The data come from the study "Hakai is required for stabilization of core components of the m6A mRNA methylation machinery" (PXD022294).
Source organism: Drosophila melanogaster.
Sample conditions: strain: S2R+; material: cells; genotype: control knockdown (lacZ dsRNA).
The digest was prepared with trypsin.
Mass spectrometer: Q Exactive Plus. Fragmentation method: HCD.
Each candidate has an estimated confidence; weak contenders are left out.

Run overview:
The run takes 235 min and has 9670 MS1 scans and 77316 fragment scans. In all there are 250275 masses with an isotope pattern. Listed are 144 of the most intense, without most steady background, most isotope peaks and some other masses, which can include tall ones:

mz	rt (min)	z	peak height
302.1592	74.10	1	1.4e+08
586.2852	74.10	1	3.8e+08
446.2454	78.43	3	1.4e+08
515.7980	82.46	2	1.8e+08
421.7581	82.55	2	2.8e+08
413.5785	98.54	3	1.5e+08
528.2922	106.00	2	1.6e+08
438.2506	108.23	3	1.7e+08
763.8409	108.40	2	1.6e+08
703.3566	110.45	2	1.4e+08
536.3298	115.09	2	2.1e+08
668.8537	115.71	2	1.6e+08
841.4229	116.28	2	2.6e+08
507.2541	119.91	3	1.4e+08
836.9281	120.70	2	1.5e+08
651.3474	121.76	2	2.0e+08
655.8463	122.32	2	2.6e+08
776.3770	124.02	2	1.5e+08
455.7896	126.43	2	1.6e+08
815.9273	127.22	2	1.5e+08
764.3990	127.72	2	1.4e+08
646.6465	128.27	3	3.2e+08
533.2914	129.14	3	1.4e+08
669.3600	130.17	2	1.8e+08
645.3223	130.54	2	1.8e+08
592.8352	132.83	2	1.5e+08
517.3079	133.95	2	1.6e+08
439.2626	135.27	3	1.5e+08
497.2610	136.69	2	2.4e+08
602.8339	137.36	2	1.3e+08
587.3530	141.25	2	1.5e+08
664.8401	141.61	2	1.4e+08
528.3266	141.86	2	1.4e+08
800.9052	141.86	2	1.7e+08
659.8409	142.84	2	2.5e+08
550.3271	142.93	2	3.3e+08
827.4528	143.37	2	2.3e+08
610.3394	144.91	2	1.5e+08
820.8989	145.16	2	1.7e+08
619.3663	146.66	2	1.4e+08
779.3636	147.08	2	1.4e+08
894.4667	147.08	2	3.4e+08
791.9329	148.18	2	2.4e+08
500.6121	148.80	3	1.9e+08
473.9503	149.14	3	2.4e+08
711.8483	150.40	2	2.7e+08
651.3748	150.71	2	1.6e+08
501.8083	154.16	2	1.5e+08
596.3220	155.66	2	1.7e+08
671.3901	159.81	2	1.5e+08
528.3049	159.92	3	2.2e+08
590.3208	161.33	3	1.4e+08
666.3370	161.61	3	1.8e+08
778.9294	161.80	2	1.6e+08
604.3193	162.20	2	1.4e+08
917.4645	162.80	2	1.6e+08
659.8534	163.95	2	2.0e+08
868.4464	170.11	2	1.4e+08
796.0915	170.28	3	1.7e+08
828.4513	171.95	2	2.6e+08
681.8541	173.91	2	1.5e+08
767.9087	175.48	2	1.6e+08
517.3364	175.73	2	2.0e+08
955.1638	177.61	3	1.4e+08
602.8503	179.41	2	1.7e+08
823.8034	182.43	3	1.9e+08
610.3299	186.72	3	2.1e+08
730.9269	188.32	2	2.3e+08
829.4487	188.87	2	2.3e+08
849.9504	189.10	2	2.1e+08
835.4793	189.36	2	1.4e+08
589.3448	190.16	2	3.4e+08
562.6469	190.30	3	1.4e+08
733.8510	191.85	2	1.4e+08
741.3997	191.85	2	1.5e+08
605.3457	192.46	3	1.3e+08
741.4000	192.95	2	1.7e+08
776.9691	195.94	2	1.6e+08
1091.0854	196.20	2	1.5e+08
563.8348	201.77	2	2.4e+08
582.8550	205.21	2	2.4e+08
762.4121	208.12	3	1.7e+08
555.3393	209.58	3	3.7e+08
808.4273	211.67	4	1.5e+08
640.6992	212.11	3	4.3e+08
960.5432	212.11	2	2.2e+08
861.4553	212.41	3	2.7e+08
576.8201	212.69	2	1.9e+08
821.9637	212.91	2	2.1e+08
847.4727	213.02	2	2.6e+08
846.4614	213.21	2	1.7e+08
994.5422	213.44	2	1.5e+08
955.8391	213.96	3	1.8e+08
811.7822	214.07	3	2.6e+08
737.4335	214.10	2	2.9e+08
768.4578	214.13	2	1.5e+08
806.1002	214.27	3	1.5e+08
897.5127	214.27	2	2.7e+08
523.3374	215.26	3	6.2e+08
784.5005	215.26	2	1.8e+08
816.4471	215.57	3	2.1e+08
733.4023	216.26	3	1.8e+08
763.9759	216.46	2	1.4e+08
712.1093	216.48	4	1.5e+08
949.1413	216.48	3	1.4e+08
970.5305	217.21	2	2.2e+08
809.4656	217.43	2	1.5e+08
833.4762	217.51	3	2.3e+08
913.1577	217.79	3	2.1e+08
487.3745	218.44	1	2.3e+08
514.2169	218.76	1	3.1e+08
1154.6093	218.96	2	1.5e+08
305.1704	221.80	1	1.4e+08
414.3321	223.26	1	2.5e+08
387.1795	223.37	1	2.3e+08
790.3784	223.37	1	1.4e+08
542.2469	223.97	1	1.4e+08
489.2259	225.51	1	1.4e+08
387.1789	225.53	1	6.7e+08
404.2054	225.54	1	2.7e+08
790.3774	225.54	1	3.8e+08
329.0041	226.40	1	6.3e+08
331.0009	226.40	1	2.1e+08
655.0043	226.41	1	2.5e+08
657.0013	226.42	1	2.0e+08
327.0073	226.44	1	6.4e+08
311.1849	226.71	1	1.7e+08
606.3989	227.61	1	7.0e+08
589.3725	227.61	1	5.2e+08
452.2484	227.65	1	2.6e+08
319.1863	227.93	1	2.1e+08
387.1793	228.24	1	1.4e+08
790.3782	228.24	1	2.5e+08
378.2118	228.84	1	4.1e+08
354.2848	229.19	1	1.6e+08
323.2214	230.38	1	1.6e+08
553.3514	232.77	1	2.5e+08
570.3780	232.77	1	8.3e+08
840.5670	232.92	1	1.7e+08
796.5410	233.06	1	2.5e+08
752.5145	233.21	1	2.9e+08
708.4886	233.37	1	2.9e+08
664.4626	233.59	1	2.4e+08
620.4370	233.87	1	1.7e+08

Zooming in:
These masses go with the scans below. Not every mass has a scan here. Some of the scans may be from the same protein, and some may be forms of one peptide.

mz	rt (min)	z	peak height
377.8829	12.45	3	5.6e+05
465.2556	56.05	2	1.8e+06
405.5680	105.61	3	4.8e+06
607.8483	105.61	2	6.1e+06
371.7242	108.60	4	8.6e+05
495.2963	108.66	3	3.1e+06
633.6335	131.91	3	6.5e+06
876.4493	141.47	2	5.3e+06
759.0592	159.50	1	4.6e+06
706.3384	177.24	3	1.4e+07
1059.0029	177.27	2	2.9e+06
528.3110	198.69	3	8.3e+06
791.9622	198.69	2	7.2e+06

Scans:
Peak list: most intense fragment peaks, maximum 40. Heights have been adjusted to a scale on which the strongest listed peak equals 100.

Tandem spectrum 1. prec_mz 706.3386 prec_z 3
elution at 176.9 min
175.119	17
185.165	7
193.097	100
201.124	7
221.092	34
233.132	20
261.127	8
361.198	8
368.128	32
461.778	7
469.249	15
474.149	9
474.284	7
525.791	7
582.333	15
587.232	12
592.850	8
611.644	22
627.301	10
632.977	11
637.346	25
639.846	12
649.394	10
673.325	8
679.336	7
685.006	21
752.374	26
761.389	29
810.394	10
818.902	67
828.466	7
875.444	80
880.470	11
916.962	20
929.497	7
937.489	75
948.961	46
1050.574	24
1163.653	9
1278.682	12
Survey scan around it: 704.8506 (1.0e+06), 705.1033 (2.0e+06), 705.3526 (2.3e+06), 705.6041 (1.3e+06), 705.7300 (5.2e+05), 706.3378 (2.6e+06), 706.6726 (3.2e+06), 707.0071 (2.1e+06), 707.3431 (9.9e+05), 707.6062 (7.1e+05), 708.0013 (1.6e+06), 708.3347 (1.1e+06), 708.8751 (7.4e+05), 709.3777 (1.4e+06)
Fragment ions: 175.12 [y1 +R], 361.20 [y2 +W], 474.28 [y3 +L], 637.35 [y4 +Y], 752.37 [y5 +D], 880.47 [y6 +K], 937.49 [y7 +G], 469.25 [y7++], 1050.57 [y8 +I], 525.79 [y8++], 1163.65 [y9 +L], 582.33 [y9++], 1278.68 [y10 +D], 639.85 [y10++], 761.39 [y12++ +NE], 818.90 [y13++ +D], 875.44 [y14++ +L], 948.96 [y15++ +M(ox)], 632.98 [y15+++], 221.09 [b2 +GY], 368.13 [b3 +M(ox)], 810.39 [y13-NH3++], 916.96 [y15-CH4SO++], 193.10 [a2], 685.01 [precursor-CH4SO+++], 233.13 [int. M(ox)L-CO], 261.13 [int. M(ox)L], 474.15 [int. DNED]
Sequence: GYM(ox)LDNEDLIGKDYLWR 99%

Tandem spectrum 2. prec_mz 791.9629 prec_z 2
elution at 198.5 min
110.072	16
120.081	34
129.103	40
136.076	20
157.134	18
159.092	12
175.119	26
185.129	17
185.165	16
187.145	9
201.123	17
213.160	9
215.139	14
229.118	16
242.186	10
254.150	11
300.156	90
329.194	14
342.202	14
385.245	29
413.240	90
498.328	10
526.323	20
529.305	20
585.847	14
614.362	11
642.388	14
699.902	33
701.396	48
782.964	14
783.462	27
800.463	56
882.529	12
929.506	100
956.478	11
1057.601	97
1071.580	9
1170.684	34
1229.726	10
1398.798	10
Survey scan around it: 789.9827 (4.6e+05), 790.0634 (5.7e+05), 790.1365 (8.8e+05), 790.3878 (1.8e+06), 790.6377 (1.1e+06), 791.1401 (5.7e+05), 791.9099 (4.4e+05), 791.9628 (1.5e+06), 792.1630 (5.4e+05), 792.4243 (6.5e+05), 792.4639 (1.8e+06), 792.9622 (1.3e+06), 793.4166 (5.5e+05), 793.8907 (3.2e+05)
Fragment ions: 175.12 [y1 +R], 329.19 [y3 +GP], 614.36 [y6 +TAL], 701.40 [y7 +S], 800.46 [y8 +V], 929.51 [y9 +E], 1057.60 [y10 +K], 529.31 [y10++], 1170.68 [y11 +L], 585.85 [y11++], 642.39 [y12++ +L], 1398.80 [y13 +D], 699.90 [y13++], 185.13 [b2 +AI], 300.16 [b3 +D], 413.24 [b4 +L], 526.32 [b5 +L], 783.46 [b7 +KE], 882.53 [b8 +V], 157.13 [a2], 385.25 [a4], 498.33 [a5], 782.96 [precursor-H2O++], 201.12 [int. ID-CO], 229.12 [int. ID], 242.19 [int. LK], 342.20 [int. IDL]
Sequence: AIDLLKEVSTALGPR 99%

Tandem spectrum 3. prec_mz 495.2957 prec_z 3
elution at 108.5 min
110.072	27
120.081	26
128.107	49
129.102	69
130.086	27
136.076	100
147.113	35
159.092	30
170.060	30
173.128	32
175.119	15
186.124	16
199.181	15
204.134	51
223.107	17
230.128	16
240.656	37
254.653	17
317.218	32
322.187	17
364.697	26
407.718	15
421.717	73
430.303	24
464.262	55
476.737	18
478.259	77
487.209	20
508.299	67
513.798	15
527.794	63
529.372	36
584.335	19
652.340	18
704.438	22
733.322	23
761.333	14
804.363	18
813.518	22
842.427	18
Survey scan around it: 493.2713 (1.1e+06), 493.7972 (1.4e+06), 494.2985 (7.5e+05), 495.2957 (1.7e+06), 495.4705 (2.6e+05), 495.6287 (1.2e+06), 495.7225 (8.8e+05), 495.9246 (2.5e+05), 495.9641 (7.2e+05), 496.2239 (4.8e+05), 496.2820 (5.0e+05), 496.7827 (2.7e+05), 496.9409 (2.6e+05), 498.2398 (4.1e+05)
Fragment ions: 147.11 [y1 +K], 204.13 [y2 +G], 317.22 [y3 +L], 430.30 [y4 +I], 529.37 [y5 +V], 813.52 [y8 +GNI], 186.12 [b3++ +LRT], 508.30 [b4 +H], 254.65 [b4++], 364.70 [b6++ +YG], 842.43 [b7 +N], 421.72 [b7++], 478.26 [b8++ +I], 527.79 [b9++ +V], 584.34 [b10++ +I], 129.10 [y1-H2O], 130.09 [y1-NH3], 110.07 [immonium H], 136.08 [immonium Y]
Sequence: LRTHYGNIVILGK 99%

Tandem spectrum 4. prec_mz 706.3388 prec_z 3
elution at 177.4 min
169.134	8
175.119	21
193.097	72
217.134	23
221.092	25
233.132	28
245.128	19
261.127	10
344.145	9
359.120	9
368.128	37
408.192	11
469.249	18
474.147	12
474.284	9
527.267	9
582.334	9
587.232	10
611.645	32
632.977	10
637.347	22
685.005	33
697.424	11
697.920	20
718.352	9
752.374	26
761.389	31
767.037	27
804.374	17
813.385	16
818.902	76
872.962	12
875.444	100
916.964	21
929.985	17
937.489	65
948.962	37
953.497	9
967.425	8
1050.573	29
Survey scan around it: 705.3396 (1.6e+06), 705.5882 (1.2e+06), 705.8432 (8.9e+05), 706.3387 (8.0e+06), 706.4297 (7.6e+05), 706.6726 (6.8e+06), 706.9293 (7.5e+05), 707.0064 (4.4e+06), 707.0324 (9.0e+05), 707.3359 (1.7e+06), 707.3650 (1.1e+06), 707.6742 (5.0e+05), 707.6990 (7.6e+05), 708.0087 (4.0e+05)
Same precursor as scan 1 and at about the same time. Recurring here: scan 1's y7++, y8, y9++, y12++, y13++, y14++, y15++ and y15+++.
Fragment ions: 175.12 [y1 +R], 474.28 [y3 +LW], 637.35 [y4 +Y], 752.37 [y5 +D], 937.49 [y7 +GK], 469.25 [y7++], 1050.57 [y8 +I], 582.33 [y9++ +L], 761.39 [y12++ +NED], 818.90 [y13++ +D], 875.44 [y14++ +L], 948.96 [y15++ +M(ox)], 632.98 [y15+++], 221.09 [b2 +GY], 368.13 [b3 +M(ox)], 916.96 [y15-CH4SO++], 193.10 [a2], 685.01 [precursor-CH4SO+++], 233.13 [int. M(ox)L-CO], 261.13 [int. M(ox)L], 359.12 [int. DNE], 474.15 [int. DNED]
Sequence: GYM(ox)LDNEDLIGKDYLWR 99%

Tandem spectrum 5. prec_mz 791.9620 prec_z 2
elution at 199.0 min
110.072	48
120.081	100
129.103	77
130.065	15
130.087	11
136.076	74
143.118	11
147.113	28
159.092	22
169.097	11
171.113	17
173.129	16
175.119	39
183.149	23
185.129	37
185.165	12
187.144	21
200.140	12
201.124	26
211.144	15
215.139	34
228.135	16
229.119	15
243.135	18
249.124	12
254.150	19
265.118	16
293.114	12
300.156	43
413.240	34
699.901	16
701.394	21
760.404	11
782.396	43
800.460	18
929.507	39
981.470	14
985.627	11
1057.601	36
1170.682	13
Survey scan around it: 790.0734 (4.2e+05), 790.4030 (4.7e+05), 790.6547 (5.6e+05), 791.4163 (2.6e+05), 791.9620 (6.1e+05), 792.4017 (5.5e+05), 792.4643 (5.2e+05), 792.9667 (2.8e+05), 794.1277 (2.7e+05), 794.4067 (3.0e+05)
Same precursor as scan 2 and at about the same time. Recurring here: scan 2's b4, y1, y7, y8, y9, y10, y11 and y13++.
Fragment ions: 175.12 [y1 +R], 701.39 [y7], 800.46 [y8 +V], 929.51 [y9 +E], 1057.60 [y10 +K], 1170.68 [y11 +L], 699.90 [y13++ +DL], 185.13 [b2 +AI], 300.16 [b3 +D], 413.24 [b4 +L]
Sequence: AIDLLKEVSTALGPR 99%

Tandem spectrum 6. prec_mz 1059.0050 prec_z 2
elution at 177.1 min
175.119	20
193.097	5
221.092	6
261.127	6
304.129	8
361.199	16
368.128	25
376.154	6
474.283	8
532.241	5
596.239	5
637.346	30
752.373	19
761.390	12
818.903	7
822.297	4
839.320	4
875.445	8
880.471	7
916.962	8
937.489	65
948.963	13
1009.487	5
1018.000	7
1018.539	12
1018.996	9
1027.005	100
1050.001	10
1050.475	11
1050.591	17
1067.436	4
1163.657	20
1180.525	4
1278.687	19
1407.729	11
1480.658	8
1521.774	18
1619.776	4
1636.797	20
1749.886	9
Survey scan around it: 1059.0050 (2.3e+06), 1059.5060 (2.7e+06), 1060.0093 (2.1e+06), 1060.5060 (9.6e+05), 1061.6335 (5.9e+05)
Same neutral mass as scan 4, in a different charge state and at about the same time. Shared peaks include scan 4's y3, y4, y5, y7, y12++, y13++, y14++ and y15++.
Fragment ions: 175.12 [y1 +R], 361.20 [y2 +W], 474.28 [y3 +L], 637.35 [y4 +Y], 752.37 [y5 +D], 880.47 [y6 +K], 937.49 [y7 +G], 1163.66 [y9 +LI], 1278.69 [y10 +D], 1407.73 [y11 +E], 1521.77 [y12 +N], 761.39 [y12++], 1636.80 [y13 +D], 818.90 [y13++], 1749.89 [y14 +L], 875.45 [y14++], 948.96 [y15++ +M(ox)], 221.09 [b2 +GY], 368.13 [b3 +M(ox)], 596.24 [b5 +LD], 839.32 [b7 +NE], 1067.44 [b9 +DL], 1180.53 [b10 +I], 1480.66 [b13 +GKD], 1619.78 [y13-NH3], 916.96 [y15-CH4SO++], 304.13 [b3-CH4SO], 532.24 [b5-CH4SO], 822.30 [b7-NH3], 193.10 [a2], 1027.01 [precursor-CH4SO++], 1050.00 [precursor-H2O++], 261.13 [int. M(ox)L], 376.15 [int. M(ox)LD]
Sequence: GYM(ox)LDNEDLIGKDYLWR 99%

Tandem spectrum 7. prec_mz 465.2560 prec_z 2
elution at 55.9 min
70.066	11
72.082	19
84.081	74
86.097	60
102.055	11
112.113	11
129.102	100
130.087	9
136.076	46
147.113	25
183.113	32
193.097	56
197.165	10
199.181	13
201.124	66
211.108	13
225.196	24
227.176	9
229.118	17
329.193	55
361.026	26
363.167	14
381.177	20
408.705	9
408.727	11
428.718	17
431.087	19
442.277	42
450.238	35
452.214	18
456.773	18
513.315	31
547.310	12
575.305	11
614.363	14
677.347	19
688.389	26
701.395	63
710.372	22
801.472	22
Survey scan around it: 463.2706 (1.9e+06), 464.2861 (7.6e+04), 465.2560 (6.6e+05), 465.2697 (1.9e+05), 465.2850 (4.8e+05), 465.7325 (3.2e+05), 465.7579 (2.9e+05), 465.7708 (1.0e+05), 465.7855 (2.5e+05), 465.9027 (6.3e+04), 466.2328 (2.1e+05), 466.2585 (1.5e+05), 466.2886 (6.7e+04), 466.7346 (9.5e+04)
Against scan 2, the neutral mass is about 653.41 Da lighter. Shared peaks include that scan's y3, y6 and y7. Moved by the same mass: scan 2's b8 to 229.12 (b2 here).
Fragment ions: 329.19 [y3 +GPR], 442.28 [y4 +L], 513.32 [y5 +A], 614.36 [y6 +T], 701.40 [y7 +S], 229.12 [b2 +EV], 211.11 [b2-H2O], 102.06 [a1], 201.12 [a2], 70.07 [immonium P], 72.08 [immonium V], 86.10 [immonium L/I]
Sequence: EVSTALGPR 99%

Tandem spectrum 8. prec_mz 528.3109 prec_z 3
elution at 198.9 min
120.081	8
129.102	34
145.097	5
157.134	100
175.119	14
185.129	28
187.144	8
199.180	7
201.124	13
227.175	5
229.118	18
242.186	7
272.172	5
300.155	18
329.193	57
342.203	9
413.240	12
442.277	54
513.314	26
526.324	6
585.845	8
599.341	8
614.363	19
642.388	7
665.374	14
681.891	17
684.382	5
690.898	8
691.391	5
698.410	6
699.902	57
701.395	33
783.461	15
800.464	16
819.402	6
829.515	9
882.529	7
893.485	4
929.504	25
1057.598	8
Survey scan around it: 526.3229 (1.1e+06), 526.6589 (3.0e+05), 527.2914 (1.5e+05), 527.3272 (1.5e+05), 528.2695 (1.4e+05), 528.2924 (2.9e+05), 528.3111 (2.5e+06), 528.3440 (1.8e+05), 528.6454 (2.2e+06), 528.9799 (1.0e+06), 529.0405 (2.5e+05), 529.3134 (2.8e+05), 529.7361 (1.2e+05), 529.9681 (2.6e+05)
Same neutral mass as scan 2, in a different charge state and at about the same time. The peaks in common include scan 2's y6, y7, y8, y9, y10, y11++, y12++ and y13++.
Fragment ions: 175.12 [y1 +R], 272.17 [y2 +P], 329.19 [y3 +G], 442.28 [y4 +L], 513.31 [y5 +A], 614.36 [y6 +T], 701.40 [y7 +S], 800.46 [y8 +V], 929.50 [y9 +E], 1057.60 [y10 +K], 585.85 [y11++ +L], 642.39 [y12++ +L], 699.90 [y13++ +D], 185.13 [b2 +AI], 300.16 [b3 +D], 413.24 [b4 +L], 526.32 [b5 +L], 783.46 [b7 +KE], 882.53 [b8 +V], 690.90 [y13-H2O++], 691.39 [y13-NH3++], 157.13 [a2], 199.18 [int. LL-CO], 201.12 [int. ID-CO], 227.18 [int. LL], 229.12 [int. ID], 242.19 [int. LK], 342.20 [int. IDL]
Sequence: AIDLLKEVSTALGPR 99%

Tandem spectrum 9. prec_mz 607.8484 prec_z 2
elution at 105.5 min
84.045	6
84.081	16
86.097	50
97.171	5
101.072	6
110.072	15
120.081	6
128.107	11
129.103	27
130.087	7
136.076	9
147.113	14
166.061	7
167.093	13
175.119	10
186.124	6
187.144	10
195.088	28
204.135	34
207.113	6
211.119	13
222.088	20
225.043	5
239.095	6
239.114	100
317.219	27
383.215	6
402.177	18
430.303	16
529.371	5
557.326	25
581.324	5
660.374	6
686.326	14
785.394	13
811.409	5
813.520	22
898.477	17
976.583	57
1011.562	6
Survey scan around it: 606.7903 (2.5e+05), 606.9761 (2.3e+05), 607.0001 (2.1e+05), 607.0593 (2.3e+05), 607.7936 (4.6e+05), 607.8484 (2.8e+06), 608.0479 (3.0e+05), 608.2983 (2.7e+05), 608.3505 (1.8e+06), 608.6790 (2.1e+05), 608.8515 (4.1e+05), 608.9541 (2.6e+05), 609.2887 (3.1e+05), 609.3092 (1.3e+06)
Relative to scan 3, this peptide measures about 269.18 Da lighter. Recurring here: that scan's y1, y2, y3, y4, y5 and y8. Shifted by that mass: that scan's b4 to 239.11 (b2 here).
Fragment ions: 147.11 [y1 +K], 204.14 [y2 +G], 317.22 [y3 +L], 430.30 [y4 +I], 529.37 [y5 +V], 813.52 [y8 +GNI], 976.58 [y9 +Y], 557.33 [y10++ +H], 239.11 [b2 +TH], 402.18 [b3 +Y], 686.33 [b6 +GNI], 785.39 [b7 +V], 898.48 [b8 +I], 1011.56 [b9 +L], 129.10 [y1-H2O], 130.09 [y1-NH3], 186.12 [y2-H2O], 211.12 [a2], 84.08 [immonium K-NH3], 86.10 [immonium L/I], 110.07 [immonium H], 136.08 [immonium Y]
Sequence: THYGNIVILGK 99%

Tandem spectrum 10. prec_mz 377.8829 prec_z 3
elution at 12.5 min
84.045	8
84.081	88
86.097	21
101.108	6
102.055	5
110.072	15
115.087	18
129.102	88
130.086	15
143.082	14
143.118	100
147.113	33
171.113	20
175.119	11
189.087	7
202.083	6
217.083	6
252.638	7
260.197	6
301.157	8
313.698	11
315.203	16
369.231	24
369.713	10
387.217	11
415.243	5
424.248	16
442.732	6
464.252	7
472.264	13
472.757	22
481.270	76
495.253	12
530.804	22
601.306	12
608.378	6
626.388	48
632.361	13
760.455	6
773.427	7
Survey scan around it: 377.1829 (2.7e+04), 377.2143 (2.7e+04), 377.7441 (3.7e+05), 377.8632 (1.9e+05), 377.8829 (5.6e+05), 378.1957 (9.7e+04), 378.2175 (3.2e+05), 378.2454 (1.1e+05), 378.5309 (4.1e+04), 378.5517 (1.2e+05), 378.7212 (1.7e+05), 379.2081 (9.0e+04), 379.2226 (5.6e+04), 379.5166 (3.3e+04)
Fragment ions: 147.11 [y1 +K], 260.20 [y2 +L], 632.36 [y5 +EDK], 760.46 [y6 +K], 424.25 [y7++ +S], 481.27 [y8++ +N], 530.80 [y9++ +V], 171.11 [b2 +AV], 129.10 [y1-H2O], 130.09 [y1-NH3], 415.24 [y7-H2O++], 472.26 [y8-H2O++], 472.76 [y8-NH3++], 143.12 [a2], 202.08 [int. NS], 84.05 [immonium E-H2O], 84.08 [immonium K-NH3], 86.10 [immonium L/I], 101.11 [immonium K], 102.06 [immonium E]
Sequence: AVNSKEDKLK 99%

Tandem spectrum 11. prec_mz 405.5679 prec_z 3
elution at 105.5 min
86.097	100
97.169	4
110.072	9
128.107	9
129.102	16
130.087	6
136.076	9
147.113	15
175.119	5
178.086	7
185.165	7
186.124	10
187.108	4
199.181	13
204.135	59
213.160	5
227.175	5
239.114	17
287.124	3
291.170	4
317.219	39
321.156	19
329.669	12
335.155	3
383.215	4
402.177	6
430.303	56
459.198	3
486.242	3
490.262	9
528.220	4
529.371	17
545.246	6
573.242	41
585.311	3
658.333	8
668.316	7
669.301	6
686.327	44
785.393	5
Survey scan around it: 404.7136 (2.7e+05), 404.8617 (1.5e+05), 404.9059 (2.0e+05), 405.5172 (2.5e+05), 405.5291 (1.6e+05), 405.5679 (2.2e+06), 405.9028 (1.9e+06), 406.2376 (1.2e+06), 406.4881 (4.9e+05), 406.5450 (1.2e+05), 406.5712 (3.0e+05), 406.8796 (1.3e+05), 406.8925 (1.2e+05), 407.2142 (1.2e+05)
The same neutral mass as scan 9, in a different charge state and at about the same time. Shared peaks include scan 9's b3, b6, b7, y1, y2, y3, y4 and y5.
Fragment ions: 147.11 [y1 +K], 204.14 [y2 +G], 317.22 [y3 +L], 430.30 [y4 +I], 529.37 [y5 +V], 239.11 [b2 +TH], 402.18 [b3 +Y], 459.20 [b4 +G], 573.24 [b5 +N], 287.12 [b5++], 686.33 [b6 +I], 785.39 [b7 +V], 129.10 [y1-H2O], 130.09 [y1-NH3], 186.12 [y2-H2O], 187.11 [y2-NH3], 668.32 [b6-H2O], 669.30 [b6-NH3], 335.16 [b6-NH3++], 545.25 [a5], 658.33 [a6], 185.17 [int. IV-CO], 199.18 [int. IL-CO], 213.16 [int. IV], 227.18 [int. IL], 86.10 [immonium L/I], 110.07 [immonium H], 136.08 [immonium Y]
Sequence: THYGNIVILGK 99%

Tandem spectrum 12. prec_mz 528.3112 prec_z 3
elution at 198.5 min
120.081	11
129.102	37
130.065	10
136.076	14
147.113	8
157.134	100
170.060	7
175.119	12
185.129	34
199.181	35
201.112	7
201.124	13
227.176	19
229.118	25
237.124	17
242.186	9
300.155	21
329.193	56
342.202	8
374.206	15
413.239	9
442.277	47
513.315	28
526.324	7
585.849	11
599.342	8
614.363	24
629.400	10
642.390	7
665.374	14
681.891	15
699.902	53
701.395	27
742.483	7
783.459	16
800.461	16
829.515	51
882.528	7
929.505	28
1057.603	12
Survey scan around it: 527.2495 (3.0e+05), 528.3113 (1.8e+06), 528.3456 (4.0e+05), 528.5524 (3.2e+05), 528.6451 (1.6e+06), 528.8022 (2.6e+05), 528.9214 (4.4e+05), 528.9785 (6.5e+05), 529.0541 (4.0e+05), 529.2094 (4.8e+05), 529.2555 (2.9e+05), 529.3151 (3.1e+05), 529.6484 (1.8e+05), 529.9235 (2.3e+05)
The same neutral mass as scan 2, at another charge and at about the same time. Shared peaks include that scan's y6, y7, y8, y9, y10, y11++, y12++ and y13++.
Fragment ions: 175.12 [y1 +R], 329.19 [y3 +GP], 442.28 [y4 +L], 513.32 [y5 +A], 614.36 [y6 +T], 701.40 [y7 +S], 800.46 [y8 +V], 929.51 [y9 +E], 1057.60 [y10 +K], 585.85 [y11++ +L], 642.39 [y12++ +L], 699.90 [y13++ +D], 185.13 [b2 +AI], 300.16 [b3 +D], 413.24 [b4 +L], 526.32 [b5 +L], 783.46 [b7 +KE], 882.53 [b8 +V], 157.13 [a2], 199.18 [int. LL-CO], 201.12 [int. ID-CO], 227.18 [int. LL], 229.12 [int. ID], 242.19 [int. LK], 342.20 [int. IDL]
Sequence: AIDLLKEVSTALGPR 99%

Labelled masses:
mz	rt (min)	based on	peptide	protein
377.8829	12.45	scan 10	AVNSKEDKLK	faf
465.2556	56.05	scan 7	EVSTALGPR	faf
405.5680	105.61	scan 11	THYGNIVILGK	faf
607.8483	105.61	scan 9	THYGNIVILGK	faf
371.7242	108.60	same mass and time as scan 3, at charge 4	LRTHYGNIVILGK	faf
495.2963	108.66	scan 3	LRTHYGNIVILGK	faf
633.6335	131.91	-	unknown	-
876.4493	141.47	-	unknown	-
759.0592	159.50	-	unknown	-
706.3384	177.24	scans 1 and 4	GYM(ox)LDNEDLIGKDYLWR	faf
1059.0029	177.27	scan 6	GYM(ox)LDNEDLIGKDYLWR	faf
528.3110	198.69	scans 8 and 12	AIDLLKEVSTALGPR	faf
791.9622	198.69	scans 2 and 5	AIDLLKEVSTALGPR	faf

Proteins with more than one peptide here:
- Scans 1, 2, 3, 4, 5, 6, 7, 8, 9, 10, 11 and 12: 6 peptides of Probable ubiquitin carboxyl-terminal hydrolase FAF (faf, P55824). These scans cover residues 822-831, 836-852, 865-879 and 899-911 of its 2778 residues.